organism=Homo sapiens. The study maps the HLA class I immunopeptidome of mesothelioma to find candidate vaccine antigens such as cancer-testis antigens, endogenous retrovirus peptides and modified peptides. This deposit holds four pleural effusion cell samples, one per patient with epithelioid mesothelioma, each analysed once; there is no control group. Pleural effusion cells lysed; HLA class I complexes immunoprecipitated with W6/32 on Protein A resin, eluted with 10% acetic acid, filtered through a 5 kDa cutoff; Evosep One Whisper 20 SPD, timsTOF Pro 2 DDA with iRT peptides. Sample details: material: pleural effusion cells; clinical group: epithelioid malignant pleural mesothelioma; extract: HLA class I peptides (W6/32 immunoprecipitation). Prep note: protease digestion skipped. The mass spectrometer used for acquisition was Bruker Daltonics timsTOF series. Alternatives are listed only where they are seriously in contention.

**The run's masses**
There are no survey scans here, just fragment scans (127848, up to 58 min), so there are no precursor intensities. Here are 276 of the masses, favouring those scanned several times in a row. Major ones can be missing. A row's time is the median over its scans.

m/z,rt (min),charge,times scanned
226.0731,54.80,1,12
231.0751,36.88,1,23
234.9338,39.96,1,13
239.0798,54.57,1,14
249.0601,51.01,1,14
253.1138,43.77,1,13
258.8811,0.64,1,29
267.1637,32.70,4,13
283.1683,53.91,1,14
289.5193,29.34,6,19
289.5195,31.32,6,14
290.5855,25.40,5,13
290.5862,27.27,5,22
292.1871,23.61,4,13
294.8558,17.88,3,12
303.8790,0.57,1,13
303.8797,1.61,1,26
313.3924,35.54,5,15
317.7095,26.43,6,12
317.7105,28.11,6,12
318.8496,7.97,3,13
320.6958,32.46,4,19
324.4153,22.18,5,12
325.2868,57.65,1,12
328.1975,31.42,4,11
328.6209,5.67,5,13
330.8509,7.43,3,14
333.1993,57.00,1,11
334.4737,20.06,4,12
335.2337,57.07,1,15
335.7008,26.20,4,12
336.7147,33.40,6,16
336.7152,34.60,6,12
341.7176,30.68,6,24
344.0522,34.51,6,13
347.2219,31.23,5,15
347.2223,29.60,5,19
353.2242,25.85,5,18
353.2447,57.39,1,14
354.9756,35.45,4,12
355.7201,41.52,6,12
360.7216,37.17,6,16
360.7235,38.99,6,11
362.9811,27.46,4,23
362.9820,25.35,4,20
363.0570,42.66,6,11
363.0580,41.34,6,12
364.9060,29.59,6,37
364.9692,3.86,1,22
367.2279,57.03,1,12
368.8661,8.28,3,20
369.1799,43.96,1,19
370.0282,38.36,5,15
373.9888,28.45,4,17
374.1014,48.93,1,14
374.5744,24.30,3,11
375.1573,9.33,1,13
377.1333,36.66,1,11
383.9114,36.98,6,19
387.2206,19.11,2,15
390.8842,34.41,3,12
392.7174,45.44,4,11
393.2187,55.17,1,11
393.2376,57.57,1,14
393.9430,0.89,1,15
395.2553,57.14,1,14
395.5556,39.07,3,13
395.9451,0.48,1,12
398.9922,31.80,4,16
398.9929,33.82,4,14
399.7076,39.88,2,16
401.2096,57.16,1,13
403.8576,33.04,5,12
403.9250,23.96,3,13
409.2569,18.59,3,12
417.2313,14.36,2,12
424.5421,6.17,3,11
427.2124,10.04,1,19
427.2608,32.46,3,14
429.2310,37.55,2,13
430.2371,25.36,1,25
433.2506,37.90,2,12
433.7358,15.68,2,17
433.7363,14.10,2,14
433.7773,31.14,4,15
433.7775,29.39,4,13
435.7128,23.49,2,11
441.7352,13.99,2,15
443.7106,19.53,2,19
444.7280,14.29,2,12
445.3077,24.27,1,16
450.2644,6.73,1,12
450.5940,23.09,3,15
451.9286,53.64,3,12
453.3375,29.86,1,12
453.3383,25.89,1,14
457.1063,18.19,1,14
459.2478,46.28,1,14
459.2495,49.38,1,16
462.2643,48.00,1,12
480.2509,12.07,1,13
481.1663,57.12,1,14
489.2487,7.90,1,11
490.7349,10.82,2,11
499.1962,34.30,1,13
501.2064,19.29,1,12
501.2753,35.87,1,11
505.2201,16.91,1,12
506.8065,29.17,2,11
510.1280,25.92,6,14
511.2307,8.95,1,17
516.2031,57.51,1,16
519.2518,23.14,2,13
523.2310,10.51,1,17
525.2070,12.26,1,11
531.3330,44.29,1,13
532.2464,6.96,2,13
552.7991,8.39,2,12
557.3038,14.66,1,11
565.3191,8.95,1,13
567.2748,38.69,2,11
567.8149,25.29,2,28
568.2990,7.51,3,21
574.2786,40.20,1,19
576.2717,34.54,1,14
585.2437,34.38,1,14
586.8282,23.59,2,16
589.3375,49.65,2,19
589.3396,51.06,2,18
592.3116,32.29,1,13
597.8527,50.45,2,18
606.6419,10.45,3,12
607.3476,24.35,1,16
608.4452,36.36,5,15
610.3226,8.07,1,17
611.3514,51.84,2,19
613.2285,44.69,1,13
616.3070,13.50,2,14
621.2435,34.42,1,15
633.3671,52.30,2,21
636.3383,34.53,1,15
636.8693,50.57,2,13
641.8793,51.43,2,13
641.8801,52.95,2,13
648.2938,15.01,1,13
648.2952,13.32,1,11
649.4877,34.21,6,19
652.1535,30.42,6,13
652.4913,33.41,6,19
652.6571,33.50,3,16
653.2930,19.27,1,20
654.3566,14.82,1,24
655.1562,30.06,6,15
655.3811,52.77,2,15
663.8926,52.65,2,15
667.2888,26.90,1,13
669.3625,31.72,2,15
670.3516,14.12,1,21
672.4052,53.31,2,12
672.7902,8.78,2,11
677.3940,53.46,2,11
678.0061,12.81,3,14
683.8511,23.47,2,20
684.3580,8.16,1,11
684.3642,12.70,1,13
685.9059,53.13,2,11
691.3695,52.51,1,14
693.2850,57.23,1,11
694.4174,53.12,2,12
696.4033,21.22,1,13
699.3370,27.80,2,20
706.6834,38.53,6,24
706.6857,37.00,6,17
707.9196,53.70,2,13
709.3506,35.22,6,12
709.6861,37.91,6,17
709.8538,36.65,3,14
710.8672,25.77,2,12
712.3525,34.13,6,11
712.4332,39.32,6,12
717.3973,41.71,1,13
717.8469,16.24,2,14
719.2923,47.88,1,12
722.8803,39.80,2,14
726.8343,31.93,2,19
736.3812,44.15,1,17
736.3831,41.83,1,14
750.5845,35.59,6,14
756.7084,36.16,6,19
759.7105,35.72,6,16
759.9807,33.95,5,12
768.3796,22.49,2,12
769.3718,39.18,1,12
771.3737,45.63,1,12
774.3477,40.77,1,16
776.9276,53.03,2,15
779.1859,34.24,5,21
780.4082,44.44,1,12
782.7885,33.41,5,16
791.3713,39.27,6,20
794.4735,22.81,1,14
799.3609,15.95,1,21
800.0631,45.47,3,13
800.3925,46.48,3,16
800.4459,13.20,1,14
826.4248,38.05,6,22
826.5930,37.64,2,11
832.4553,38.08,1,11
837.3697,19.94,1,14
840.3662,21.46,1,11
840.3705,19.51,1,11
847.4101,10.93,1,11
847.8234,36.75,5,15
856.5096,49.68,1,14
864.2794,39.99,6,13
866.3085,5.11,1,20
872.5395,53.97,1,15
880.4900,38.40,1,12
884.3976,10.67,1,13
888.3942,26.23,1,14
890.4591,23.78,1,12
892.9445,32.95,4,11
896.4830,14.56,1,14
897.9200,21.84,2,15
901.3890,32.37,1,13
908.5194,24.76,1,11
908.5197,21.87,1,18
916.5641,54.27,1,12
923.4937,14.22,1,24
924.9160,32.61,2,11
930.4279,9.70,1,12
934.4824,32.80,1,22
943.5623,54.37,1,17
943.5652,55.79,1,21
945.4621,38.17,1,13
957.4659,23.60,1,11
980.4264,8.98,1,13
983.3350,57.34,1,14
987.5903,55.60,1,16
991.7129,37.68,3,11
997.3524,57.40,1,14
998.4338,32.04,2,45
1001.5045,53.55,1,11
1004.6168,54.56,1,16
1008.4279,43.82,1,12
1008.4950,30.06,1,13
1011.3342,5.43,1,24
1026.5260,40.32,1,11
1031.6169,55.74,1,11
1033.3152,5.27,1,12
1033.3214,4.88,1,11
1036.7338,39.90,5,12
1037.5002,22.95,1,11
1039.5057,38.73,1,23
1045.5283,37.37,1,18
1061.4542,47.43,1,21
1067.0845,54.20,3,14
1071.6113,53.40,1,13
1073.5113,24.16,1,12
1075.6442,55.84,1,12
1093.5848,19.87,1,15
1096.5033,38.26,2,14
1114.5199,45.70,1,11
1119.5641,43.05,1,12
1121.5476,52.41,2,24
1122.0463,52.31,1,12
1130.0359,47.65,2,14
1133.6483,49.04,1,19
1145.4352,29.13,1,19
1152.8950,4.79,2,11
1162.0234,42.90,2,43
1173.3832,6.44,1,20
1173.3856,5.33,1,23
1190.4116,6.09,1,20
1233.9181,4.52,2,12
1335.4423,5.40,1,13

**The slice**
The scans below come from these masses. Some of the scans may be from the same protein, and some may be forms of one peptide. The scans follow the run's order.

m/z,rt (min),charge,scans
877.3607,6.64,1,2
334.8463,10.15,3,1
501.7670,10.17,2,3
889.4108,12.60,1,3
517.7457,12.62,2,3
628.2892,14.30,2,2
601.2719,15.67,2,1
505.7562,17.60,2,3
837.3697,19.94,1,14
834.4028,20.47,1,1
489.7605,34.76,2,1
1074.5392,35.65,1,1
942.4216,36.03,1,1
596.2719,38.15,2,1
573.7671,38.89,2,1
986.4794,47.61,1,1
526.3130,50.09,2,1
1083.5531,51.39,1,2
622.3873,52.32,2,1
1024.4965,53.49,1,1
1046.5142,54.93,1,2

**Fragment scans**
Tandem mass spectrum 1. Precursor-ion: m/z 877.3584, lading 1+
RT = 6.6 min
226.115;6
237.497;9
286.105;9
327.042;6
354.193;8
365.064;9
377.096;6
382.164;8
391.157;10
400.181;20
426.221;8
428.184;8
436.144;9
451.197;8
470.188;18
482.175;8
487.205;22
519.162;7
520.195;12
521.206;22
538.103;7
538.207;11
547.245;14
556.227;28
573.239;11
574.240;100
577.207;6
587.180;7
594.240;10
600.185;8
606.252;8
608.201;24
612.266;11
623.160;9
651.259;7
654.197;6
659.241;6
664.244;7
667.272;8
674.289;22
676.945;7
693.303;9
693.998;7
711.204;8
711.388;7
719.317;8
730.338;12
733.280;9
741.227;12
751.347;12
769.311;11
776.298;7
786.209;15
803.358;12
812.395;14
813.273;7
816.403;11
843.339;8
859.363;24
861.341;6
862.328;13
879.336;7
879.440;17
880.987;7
Peak labels: 391.157: y4, 606.252: y6 +QS, 693.303: y7 +S, 400.181: b4, 487.205: b5 +S, 574.240: b6 +S, 382.164: b4-H2O, 470.188: b5-NH3, 556.227: b6-H2O, 859.363: precursor-H2O
Candidate sequences:
1) SPSQSSPGM 0.99
Protein: Nuclear receptor coactivator 2 (NCOA2, Q15596)

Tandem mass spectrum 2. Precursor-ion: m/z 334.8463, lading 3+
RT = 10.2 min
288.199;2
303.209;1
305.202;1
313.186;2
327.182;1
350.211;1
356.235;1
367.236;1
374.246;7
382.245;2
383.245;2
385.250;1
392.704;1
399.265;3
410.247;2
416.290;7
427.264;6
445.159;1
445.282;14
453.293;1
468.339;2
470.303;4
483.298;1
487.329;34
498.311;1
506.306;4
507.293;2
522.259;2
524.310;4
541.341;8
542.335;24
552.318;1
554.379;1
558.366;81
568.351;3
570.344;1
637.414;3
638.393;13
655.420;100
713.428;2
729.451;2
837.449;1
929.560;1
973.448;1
Peak labels: 288.199: y2 +RL, 416.290: y3 +K, 487.329: y4 +A, 558.366: y5 +A, 655.420: y6 +P, 445.159: b4, 399.265: y3-NH3, 470.303: y4-NH3, 541.341: y5-NH3, 638.393: y6-NH3, 356.235: int AKR
Candidate sequences:
1) SEMPAAKRL 0.99
Protein: General transcription factor IIF subunit 1 (GTF2F1, P35269)

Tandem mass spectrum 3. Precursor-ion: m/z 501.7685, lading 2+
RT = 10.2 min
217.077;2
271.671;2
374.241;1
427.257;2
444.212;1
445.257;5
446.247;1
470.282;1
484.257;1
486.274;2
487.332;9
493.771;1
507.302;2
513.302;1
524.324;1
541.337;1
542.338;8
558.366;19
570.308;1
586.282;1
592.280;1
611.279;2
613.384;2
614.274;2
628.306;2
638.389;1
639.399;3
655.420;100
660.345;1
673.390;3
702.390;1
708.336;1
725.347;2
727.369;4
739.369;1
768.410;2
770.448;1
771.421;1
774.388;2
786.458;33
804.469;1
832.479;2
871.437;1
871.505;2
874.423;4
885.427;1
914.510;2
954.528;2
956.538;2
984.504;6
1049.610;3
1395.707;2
Same neutral mass as scan 2, at another charge and at about the same time. The peaks in common include scan 2's y4, y5 and y6.
Peak labels: 487.332: y4, 558.366: y5 +A, 655.420: y6 +P, 786.458: y7 +M, 217.077: b2 +SE, 871.437: b8, 541.337: y5-NH3, 638.389: y6-NH3, 524.324: int PAAKR
Candidate sequences:
1) SEMPAAKRL 0.99
Protein: General transcription factor IIF subunit 1 (GTF2F1, P35269)

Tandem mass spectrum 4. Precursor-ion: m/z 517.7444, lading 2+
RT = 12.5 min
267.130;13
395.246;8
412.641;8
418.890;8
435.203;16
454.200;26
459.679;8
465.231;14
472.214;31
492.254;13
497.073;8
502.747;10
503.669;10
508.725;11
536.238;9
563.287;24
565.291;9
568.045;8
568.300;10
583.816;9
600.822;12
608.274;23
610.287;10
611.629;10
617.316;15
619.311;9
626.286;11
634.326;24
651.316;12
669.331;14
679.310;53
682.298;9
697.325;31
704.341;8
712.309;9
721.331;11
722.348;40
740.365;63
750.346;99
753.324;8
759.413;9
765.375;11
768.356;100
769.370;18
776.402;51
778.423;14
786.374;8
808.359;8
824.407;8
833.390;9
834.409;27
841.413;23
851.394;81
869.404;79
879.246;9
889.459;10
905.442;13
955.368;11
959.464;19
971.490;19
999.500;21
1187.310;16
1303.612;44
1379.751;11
Peak labels: 267.130: y2 +TF, 563.287: y6, 776.402: y8 +GR, 905.442: y9 +E, 472.214: b4, 626.286: b6 +PG, 697.325: b7 +A, 768.356: b8 +A, 869.404: b9 +T, 435.203: b9++, 454.200: b4-H2O, 608.274: b6-H2O, 679.310: b7-H2O, 750.346: b8-H2O, 851.394: b9-H2O, 669.331: a7, 740.365: a8, 841.413: a9, 769.370: b8 13C
Candidate sequences:
1) EEGRPGAATF 0.99
Protein: Transcription factor E3 (TFE3, P19532)

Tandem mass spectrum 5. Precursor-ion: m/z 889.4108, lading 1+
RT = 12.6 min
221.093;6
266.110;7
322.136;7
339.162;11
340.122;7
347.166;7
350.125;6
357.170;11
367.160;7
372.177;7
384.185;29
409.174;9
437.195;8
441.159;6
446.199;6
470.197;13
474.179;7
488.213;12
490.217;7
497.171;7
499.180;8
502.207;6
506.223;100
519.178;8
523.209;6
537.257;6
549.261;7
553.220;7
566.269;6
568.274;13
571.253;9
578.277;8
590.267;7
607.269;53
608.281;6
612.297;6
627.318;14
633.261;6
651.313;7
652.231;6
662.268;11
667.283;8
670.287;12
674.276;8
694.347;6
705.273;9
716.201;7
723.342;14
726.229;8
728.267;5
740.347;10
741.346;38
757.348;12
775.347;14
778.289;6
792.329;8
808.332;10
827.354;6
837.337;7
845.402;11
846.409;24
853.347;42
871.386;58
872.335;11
Peak labels: 221.093: y2 +AM, 322.136: y3 +T, 409.174: y4 +S, 506.223: y5 +P, 607.269: y6 +T, 775.347: y8 +PA, 384.185: b4, 568.274: b6 +PS, 740.347: b8 +TA, 488.213: y5-H2O, 757.348: y8-H2O, 367.160: b4-NH3, 651.313: b7-H2O, 871.386: precursor-H2O, 357.170: int ATPS, 608.281: y6 13C
Candidate sequences:
1) NPATPSTAM 0.99
Protein: Nuclear pore complex protein Nup214 (NUP214, P35658)

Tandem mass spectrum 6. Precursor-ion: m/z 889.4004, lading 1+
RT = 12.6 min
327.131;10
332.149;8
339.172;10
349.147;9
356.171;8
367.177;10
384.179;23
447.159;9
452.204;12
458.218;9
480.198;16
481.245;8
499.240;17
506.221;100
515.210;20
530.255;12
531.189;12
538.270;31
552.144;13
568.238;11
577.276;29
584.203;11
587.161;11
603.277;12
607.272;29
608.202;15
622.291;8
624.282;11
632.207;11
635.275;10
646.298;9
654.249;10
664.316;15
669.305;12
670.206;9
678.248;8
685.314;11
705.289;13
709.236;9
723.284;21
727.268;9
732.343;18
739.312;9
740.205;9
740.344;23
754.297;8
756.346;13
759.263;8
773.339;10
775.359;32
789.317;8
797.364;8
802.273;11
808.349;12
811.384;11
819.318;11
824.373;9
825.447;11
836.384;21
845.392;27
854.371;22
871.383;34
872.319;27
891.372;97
Same precursor as scan 5 and at about the same time. The peaks in common include scan 5's b4, b8, y5, y6 and y8.
Peak labels: 506.221: y5, 607.272: y6 +T, 775.359: y8 +PA, 384.179: b4, 481.245: b5 +P, 669.305: b7 +ST, 740.344: b8 +A, 871.383: precursor-H2O
Candidate sequences:
1) NPATPSTAM 0.99
Protein: Nuclear pore complex protein Nup214 (NUP214, P35658)

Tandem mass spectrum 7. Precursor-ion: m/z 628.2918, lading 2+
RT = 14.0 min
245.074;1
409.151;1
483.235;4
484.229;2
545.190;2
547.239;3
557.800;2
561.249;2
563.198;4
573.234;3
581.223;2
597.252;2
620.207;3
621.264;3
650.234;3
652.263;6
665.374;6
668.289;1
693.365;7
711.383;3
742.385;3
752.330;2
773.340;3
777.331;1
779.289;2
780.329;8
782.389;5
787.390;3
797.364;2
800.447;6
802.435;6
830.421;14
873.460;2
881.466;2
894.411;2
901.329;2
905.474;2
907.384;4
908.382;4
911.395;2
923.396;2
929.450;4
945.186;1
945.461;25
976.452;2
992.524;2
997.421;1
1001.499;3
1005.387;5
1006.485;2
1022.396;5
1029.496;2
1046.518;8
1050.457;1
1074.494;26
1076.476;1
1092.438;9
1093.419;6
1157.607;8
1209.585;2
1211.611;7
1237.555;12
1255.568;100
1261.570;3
Peak labels: 563.198: y4, 773.340: y6 +PL, 929.450: y7 +R, 483.235: b3 +YYR, 693.365: b5 +PL, 830.421: b6 +H, 945.461: b7 +D, 1074.494: b8 +E, 545.190: y4-H2O, 665.374: a5, 802.435: a6, 1255.568: precursor
Candidate sequences:
1) YYRPLHDEY 0.99
Protein: DENN domain-containing protein 3 (DENND3, A2RUS2)

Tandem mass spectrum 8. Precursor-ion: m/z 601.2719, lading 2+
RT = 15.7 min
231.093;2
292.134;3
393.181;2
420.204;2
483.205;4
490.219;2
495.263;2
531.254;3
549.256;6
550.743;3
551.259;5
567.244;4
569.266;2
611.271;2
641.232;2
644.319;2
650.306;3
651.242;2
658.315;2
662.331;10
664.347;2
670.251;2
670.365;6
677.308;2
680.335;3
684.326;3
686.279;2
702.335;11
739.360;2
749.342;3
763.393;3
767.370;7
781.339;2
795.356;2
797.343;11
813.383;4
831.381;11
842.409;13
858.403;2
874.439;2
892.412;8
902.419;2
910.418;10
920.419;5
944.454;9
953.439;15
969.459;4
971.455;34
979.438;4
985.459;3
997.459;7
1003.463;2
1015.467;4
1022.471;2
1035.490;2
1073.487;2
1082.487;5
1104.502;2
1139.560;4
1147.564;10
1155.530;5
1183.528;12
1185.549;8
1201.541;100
Peak labels: 292.134: y2 +SW, 670.365: y5 +HKL, 842.409: y7 +GD, 971.455: y8 +E, 550.743: y9++ +E, 231.093: b2 +TE, 797.343: b7, 910.418: b8 +L, 997.459: b9 +S, 767.370: y6-H2O, 953.439: y8-H2O, 1082.487: y9-H2O, 651.242: b6-H2O, 892.412: b8-H2O, 979.438: b9-H2O, 490.219: b9-H2O++, 969.459: a9, 1201.541: precursor
Candidate sequences:
1) TEEGDHKLSW 0.99
Protein: Leukocyte immunoglobulin-like receptor subfamily A member 5 (LILRA5, A6NI73)

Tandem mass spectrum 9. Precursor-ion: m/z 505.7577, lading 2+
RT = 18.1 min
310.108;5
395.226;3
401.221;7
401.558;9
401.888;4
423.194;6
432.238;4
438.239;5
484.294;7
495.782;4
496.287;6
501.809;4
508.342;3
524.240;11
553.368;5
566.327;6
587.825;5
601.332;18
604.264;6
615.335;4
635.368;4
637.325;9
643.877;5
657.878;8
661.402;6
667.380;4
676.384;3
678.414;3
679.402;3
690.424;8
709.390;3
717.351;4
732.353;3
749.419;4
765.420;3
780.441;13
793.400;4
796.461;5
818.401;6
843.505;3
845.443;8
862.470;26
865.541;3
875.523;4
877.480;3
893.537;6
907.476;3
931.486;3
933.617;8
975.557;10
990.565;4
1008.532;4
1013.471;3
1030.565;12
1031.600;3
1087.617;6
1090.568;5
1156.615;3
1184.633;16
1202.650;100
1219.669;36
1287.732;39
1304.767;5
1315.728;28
Peak labels: 709.390: y6, 780.441: y7 +A, 601.332: b6, 732.353: b7 +M, 845.443: b8 +I, 496.287: b5-H2O
Candidate sequences:
1) TEALVSMIF 0.90
Protein: C-myc promoter-binding protein (DENND4A, Q7Z401)
Looks chimeric with: GTSKLNYLD/2 at m/z 505.76, with 524.240: y4, 637.325: y5, 765.420: y6, 877.480: b8

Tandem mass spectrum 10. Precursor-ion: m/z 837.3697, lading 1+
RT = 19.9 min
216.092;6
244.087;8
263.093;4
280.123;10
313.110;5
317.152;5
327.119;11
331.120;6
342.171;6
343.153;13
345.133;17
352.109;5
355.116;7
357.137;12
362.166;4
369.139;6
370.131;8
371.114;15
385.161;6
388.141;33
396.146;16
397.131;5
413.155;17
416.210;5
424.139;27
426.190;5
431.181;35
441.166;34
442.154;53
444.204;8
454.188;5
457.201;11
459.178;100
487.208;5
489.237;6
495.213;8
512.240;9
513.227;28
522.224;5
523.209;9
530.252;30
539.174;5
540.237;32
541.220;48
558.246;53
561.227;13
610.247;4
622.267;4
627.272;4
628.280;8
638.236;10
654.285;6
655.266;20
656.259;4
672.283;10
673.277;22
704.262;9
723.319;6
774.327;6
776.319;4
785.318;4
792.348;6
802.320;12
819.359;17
Peak labels: 280.123: y2 +NF, 622.267: y6, 723.319: y7 +T, 216.092: b2 +NT, 331.120: b3 +D, 388.141: b4 +G, 459.178: b5 +A, 558.246: b6 +V, 672.283: b7 +N, 370.131: b4-H2O, 371.114: b4-NH3, 441.166: b5-H2O, 442.154: b5-NH3, 540.237: b6-H2O, 541.220: b6-NH3, 654.285: b7-H2O, 655.266: b7-NH3, 431.181: a5, 530.252: a6, 819.359: precursor-H2O, 244.087: int DGA, 342.171: int GAVN, 343.153: int DGAV, 345.133: int TDGA, 656.259: b7-NH3 13C
Candidate sequences:
1) NTDGAVNF 0.99
Protein: Protein S100-A8 (S100A8, P05109)

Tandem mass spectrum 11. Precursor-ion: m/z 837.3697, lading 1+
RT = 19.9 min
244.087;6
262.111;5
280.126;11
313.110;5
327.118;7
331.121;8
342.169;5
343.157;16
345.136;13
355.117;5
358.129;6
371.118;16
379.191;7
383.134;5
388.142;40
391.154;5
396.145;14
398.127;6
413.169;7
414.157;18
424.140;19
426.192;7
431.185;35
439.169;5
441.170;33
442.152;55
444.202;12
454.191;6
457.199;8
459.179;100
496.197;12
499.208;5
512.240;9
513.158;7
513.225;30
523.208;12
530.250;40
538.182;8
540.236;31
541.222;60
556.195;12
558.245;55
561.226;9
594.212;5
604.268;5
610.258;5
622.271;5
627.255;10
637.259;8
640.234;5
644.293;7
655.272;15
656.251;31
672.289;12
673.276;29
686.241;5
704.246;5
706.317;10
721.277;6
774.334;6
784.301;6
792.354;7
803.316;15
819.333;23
Same precursor as scan 10 and at about the same time. The peaks in common include scan 10's b3, b4, b5, b6, b7, y2 and y6.
Peak labels: 280.126: y2 +NF, 379.191: y3 +V, 622.271: y6 +DGA, 331.121: b3 +NTD, 388.142: b4 +G, 459.179: b5 +A, 558.245: b6 +V, 672.289: b7 +N, 262.111: y2-H2O, 604.268: y6-H2O, 371.118: b4-NH3, 441.170: b5-H2O, 442.152: b5-NH3, 540.236: b6-H2O, 541.222: b6-NH3, 431.185: a5, 530.250: a6, 644.293: a7, 244.087: int DGA, 342.169: int GAVN, 343.157: int DGAV, 345.136: int TDGA
Candidate sequences:
1) NTDGAVNF 0.99
Protein: Protein S100-A8 (S100A8, P05109)

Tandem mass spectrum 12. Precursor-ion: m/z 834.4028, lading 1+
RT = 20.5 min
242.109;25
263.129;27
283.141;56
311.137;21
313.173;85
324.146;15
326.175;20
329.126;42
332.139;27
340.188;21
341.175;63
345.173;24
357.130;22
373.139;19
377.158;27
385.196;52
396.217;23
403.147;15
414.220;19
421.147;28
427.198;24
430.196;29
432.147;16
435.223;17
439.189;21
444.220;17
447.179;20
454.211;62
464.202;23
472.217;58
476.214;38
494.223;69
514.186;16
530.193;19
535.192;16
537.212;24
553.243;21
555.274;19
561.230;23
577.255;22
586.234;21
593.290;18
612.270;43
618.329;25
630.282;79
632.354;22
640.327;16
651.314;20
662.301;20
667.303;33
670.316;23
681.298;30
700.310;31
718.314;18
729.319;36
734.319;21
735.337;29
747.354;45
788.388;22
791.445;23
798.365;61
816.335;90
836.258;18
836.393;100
Peak labels: 494.223: y5, 593.290: y6 +V, 747.354: y8 +PG, 242.109: b3 +SPG, 341.175: b4 +V, 472.217: b5 +M, 630.282: b7 +GT, 345.173: y4-H2O, 476.214: y5-H2O, 454.211: b5-H2O, 612.270: b7-H2O, 444.220: a5
Candidate sequences:
1) SPGVMGTSV 0.95
Protein: Nuclear pore complex protein Nup214 (NUP214, P35658)

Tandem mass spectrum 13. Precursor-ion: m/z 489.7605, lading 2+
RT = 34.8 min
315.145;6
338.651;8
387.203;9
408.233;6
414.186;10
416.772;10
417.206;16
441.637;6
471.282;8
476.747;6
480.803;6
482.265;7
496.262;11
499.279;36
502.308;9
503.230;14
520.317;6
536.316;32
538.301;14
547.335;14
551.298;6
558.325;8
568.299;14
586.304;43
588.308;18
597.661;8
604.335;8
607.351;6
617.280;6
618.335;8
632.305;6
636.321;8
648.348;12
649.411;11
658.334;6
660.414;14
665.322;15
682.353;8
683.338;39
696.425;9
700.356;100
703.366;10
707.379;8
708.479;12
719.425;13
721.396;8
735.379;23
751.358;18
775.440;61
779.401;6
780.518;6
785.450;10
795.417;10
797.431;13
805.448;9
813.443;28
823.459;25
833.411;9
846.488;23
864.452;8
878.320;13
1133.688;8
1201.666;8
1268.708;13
Peak labels: 721.396: y7, 499.279: b5, 586.304: b6 +S, 700.356: b7 +N, 813.443: b8 +L, 703.366: y7-H2O, 833.411: y8-NH3, 482.265: b5-NH3, 568.299: b6-H2O, 682.353: b7-H2O, 683.338: b7-NH3, 795.417: b8-H2O, 471.282: a5, 558.325: a6, 785.450: a8
Candidate sequences:
1) KEAGLSNLF 0.99
Protein: Rho GTPase-activating protein 18 (ARHGAP18, Q8N392)

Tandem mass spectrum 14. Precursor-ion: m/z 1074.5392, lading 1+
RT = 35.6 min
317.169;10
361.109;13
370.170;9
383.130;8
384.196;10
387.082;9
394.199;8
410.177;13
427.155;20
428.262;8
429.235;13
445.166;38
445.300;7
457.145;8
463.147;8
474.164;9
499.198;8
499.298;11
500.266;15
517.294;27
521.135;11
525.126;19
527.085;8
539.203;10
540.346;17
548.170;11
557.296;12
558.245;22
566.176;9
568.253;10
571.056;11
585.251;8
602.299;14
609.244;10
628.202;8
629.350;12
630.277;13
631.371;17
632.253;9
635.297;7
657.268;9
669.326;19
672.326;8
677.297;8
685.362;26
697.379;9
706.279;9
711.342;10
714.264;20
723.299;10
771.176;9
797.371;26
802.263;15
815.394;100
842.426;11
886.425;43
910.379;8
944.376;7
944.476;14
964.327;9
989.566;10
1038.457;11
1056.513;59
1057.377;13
Peak labels: 517.294: y5, 445.166: b3 +EEW, 558.245: b4 +L, 815.394: b6 +KE, 886.425: b7 +A, 499.298: y5-H2O, 500.266: y5-NH3, 669.326: b5-NH3, 797.371: b6-H2O, 1056.513: precursor-H2O, 428.262: int WLK, 557.296: int EWLK
Candidate sequences:
1) EEWLKEAGL 0.98
Protein: Rho GTPase-activating protein 18 (ARHGAP18, Q8N392)

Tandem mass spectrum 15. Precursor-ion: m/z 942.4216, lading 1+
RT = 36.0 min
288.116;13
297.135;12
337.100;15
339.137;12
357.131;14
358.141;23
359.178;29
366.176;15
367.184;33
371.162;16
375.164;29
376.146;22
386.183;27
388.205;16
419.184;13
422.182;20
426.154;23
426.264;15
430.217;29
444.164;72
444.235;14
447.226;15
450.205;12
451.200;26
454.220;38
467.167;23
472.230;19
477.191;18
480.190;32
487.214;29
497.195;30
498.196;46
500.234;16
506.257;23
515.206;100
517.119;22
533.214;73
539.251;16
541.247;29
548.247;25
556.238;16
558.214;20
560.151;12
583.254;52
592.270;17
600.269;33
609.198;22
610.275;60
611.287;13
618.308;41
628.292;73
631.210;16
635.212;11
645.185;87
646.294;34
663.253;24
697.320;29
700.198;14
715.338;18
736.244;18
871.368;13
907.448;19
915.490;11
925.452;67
Peak labels: 288.116: b3 +SEA, 533.214: b6 +SSA, 646.294: b7 +L, 357.131: b4-H2O, 444.164: b5-H2O, 515.206: b6-H2O, 628.292: b7-H2O, 618.308: a7
Candidate sequences:
1) SEASSALFM 0.99
Protein: General transcription factor IIF subunit 1 (GTF2F1, P35269)

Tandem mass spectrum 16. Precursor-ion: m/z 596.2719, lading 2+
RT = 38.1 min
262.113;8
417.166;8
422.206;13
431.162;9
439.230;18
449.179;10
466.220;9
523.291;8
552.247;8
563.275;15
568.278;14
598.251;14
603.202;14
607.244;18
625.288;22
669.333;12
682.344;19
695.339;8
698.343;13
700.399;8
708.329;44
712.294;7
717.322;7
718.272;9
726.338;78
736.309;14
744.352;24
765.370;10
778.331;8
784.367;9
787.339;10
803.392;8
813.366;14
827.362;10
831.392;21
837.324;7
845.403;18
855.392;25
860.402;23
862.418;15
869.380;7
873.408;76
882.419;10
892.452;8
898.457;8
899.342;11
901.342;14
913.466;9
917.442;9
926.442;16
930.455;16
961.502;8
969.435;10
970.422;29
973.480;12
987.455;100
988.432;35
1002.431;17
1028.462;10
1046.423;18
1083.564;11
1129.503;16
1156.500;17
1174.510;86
Peak labels: 466.220: y3 +FNW, 439.230: b3 +KFY, 568.278: b4 +E, 625.288: b5 +G, 726.338: b6 +T, 873.408: b7 +F, 987.455: b8 +N, 449.179: y3-NH3, 607.244: y5-NH3, 736.309: y6-NH3, 899.342: y7-NH3, 1046.423: y8-NH3, 422.206: b3-NH3, 708.329: b6-H2O, 855.392: b7-H2O, 969.435: b8-H2O, 970.422: b8-NH3, 698.343: a6, 845.403: a7, 262.113: int FN
Candidate sequences:
1) KFYEGTFNW 0.99
Protein: Rho GTPase-activating protein 18 (ARHGAP18, Q8N392)

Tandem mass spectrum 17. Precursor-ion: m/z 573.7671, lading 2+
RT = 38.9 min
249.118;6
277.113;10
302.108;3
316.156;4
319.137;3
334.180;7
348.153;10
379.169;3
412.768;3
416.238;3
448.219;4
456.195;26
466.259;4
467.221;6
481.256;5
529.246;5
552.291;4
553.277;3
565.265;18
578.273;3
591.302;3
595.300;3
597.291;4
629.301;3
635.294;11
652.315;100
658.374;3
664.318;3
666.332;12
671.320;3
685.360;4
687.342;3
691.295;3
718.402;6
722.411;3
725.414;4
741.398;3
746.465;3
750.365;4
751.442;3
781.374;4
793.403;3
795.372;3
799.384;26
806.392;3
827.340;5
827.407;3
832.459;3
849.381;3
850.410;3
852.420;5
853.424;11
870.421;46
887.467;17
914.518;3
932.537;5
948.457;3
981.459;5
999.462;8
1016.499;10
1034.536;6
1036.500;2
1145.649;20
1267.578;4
Peak labels: 319.137: y2 +NW, 456.195: y3 +H, 652.315: y5 +PV, 799.384: y6 +F, 870.421: y7 +A, 999.462: y8 +E, 277.113: b2 +FE, 348.153: b3 +A, 302.108: y2-NH3, 635.294: y5-NH3, 981.459: y8-H2O, 249.118: a2, 334.180: int PVH, 481.256: int FPVH
Candidate sequences:
1) FEAFPVHNW 0.99
Protein: General transcription factor IIF subunit 1 (GTF2F1, P35269)

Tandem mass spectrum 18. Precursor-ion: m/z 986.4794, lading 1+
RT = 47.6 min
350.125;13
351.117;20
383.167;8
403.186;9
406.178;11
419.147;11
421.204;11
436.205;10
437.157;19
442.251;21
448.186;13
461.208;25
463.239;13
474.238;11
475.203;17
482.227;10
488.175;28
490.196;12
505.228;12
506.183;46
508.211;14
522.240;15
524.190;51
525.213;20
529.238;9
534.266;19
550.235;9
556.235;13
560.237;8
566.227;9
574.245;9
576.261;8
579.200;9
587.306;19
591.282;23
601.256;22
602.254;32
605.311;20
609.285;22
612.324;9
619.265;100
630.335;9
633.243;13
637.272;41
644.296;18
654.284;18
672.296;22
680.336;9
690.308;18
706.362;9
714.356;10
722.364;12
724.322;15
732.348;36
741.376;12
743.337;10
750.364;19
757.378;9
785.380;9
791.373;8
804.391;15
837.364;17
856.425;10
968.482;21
Peak labels: 437.157: b4, 524.190: b5 +S, 637.272: b6 +I, 750.364: b7 +I, 419.147: b4-H2O, 506.183: b5-H2O, 619.265: b6-H2O, 732.348: b7-H2O, 609.285: a6, 722.364: a7, 968.482: precursor-H2O, 421.204: int YGSI
Candidate sequences:
1) SEYGSIIAF 0.98
Protein: Nuclear pore complex protein Nup214 (NUP214, P35658)

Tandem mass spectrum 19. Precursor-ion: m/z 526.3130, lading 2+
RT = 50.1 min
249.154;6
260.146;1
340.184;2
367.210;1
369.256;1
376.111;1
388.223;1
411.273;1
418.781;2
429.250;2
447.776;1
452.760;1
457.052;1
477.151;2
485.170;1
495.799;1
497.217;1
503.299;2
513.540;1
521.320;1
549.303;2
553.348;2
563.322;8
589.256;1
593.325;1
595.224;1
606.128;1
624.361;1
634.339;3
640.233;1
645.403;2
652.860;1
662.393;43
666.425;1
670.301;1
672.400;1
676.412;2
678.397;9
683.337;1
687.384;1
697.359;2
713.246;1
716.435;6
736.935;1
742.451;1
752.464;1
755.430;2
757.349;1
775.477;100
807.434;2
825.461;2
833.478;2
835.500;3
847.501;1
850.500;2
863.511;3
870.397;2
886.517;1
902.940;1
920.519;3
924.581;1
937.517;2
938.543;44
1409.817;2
Peak labels: 563.322: y5, 662.393: y6 +V, 775.477: y7 +I, 938.543: y8 +Y, 645.403: b5, 716.435: b6 +A, 863.511: b7 +F, 920.519: b8 +G, 249.154: a2, 369.256: int IVR
Candidate sequences:
1) IYIVRAFGL 0.99
Protein: Dysferlin (DYSF, O75923)

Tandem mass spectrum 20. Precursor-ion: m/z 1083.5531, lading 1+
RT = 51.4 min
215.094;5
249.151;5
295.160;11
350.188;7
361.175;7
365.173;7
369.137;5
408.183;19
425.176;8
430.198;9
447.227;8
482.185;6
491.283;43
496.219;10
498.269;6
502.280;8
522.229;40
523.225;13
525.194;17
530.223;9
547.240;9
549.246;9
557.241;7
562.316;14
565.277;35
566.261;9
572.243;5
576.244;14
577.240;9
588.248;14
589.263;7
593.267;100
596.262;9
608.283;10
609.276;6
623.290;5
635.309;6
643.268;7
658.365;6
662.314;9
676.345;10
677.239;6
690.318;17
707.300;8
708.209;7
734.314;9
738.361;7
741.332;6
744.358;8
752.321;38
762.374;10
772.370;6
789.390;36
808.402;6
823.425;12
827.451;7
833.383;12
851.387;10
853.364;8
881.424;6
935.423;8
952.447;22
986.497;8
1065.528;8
Peak labels: 295.160: y2 +YL, 491.283: y4 +PV, 562.316: y5 +A, 676.345: y6 +N, 823.425: y7 +F, 986.497: y8 +Y, 408.183: b3 +PYF, 522.229: b4 +N, 593.267: b5 +A, 690.318: b6 +P, 789.390: b7 +V, 952.447: b8 +Y, 576.244: b5-NH3, 772.370: b7-NH3, 935.423: b8-NH3, 565.277: a5, 662.314: a6, 1065.528: precursor-H2O, 425.176: int YFN, 430.198: int FNAP, 496.219: int YFNA, 523.225: b4 13C, 577.240: b5-NH3 13C
Candidate sequences:
1) PYFNAPVYL 0.99
Protein: H/ACA ribonucleoprotein complex subunit 1 (GAR1, Q9NY12)

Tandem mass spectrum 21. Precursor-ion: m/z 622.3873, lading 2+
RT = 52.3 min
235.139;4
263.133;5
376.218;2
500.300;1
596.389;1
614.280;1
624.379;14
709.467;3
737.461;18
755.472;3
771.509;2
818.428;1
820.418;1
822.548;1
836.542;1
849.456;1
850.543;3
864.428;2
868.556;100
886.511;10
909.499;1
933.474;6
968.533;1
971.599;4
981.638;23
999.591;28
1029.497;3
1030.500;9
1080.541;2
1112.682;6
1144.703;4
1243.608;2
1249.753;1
Peak labels: 771.509: y7, 868.556: y8 +P, 981.638: y9 +I, 1144.703: y10 +Y, 376.218: b3 +VYI, 886.511: b8, 999.591: b9 +L, 500.300: b9++, 1112.682: b10 +I, 850.543: y8-H2O, 235.139: a2, 971.599: a9, 624.379: int PSRVAL
Candidate sequences:
1) VYIPSRVALIL 0.99
Protein: 1,4-alpha-glucan-branching enzyme (GBE1, Q04446)

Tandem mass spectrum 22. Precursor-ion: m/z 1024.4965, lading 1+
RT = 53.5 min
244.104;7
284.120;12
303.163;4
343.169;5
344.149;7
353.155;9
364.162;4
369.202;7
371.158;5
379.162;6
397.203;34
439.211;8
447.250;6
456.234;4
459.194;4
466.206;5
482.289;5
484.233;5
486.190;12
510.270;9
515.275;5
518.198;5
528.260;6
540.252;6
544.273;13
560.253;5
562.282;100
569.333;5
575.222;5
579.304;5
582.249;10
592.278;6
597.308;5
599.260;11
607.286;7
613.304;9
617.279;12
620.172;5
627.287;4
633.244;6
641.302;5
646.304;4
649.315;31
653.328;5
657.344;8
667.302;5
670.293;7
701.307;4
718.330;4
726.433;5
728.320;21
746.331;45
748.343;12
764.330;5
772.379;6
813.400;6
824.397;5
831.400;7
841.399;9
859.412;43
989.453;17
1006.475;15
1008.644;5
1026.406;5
Peak labels: 562.282: y5, 649.315: y6 +S, 764.330: y7 +D, 617.279: b6, 746.331: b7 +E, 859.412: b8 +L, 544.273: y5-H2O, 728.320: b7-H2O, 841.399: b8-H2O, 718.330: a7, 1006.475: precursor-H2O, 284.120: int PGE, 371.158: int SPGE, 397.203: int PGEL
Candidate sequences:
1) LFDSPGELF 0.99
Protein: Dysferlin (DYSF, O75923)

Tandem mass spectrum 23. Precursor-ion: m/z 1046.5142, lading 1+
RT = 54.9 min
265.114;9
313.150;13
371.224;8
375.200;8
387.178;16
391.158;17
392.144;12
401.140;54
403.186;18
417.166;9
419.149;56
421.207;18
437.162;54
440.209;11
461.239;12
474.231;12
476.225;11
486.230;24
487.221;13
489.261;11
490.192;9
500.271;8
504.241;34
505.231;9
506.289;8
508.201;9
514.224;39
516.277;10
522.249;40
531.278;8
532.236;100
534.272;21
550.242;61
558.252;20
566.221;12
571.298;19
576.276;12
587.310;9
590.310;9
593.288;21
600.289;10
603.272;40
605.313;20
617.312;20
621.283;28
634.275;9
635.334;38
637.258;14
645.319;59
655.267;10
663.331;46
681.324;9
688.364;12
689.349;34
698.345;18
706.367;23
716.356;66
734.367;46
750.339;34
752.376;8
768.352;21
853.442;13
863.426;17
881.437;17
Peak labels: 313.150: y2 +FF, 437.162: b4, 550.242: b5 +I, 663.331: b6 +I, 734.367: b7 +A, 881.437: b8 +F, 419.149: b4-H2O, 532.236: b5-H2O, 645.319: b6-H2O, 716.356: b7-H2O, 863.426: b8-H2O, 265.114: a2, 522.249: a5, 635.334: a6, 706.367: a7, 853.442: a8, 371.224: int GSII, 421.207: int YGSI
Candidate sequences:
1) EYGSIIAFF 0.99
Protein: Nuclear pore complex protein Nup214 (NUP214, P35658)

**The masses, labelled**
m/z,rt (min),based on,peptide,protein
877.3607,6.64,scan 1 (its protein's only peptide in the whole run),SPSQSSPGM,NCOA2 (rests on one peptide)
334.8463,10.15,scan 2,SEMPAAKRL,GTF2F1
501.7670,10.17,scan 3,SEMPAAKRL,GTF2F1
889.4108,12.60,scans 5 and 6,NPATPSTAM,NUP214
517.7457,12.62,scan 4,EEGRPGAATF,TFE3
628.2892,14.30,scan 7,YYRPLHDEY,DENND3
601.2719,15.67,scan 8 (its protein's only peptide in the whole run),TEEGDHKLSW,LILRA5 (rests on one peptide)
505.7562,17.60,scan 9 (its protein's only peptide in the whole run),TEALVSMIF,DENND4A (rests on one peptide)
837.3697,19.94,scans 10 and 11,NTDGAVNF,S100A8
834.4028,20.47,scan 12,SPGVMGTSV,NUP214
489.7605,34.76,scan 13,KEAGLSNLF,ARHGAP18
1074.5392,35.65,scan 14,EEWLKEAGL,ARHGAP18
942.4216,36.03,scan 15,SEASSALFM,GTF2F1
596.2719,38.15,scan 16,KFYEGTFNW,ARHGAP18
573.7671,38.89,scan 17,FEAFPVHNW,GTF2F1
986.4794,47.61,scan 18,SEYGSIIAF,NUP214
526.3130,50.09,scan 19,IYIVRAFGL,DYSF
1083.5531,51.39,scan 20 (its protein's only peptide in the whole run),PYFNAPVYL,GAR1 (rests on one peptide)
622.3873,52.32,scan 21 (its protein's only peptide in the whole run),VYIPSRVALIL,GBE1 (rests on one peptide)
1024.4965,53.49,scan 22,LFDSPGELF,DYSF
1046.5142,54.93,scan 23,EYGSIIAFF,NUP214

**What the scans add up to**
- Scans 2, 3, 15 and 17: 3 peptides of General transcription factor IIF subunit 1 (GTF2F1, P35269). These scans cover residues 135-143, 355-363 and 415-423 of its 517 residues.
- Scans 5, 6, 12, 18 and 23: 4 peptides of Nuclear pore complex protein Nup214 (NUP214, P35658). These scans cover residues 114-123, 1045-1053 and 1131-1139 of its 2090 residues.
- Scans 13, 14 and 16: 3 peptides of Rho GTPase-activating protein 18 (ARHGAP18, Q8N392). These scans cover residues 111-123 and 383-391 of its 663 residues.
- Scans 19 and 22: 2 peptides of Dysferlin (DYSF, O75923). These scans cover residues 270-278 and 1582-1590 of its 2080 residues.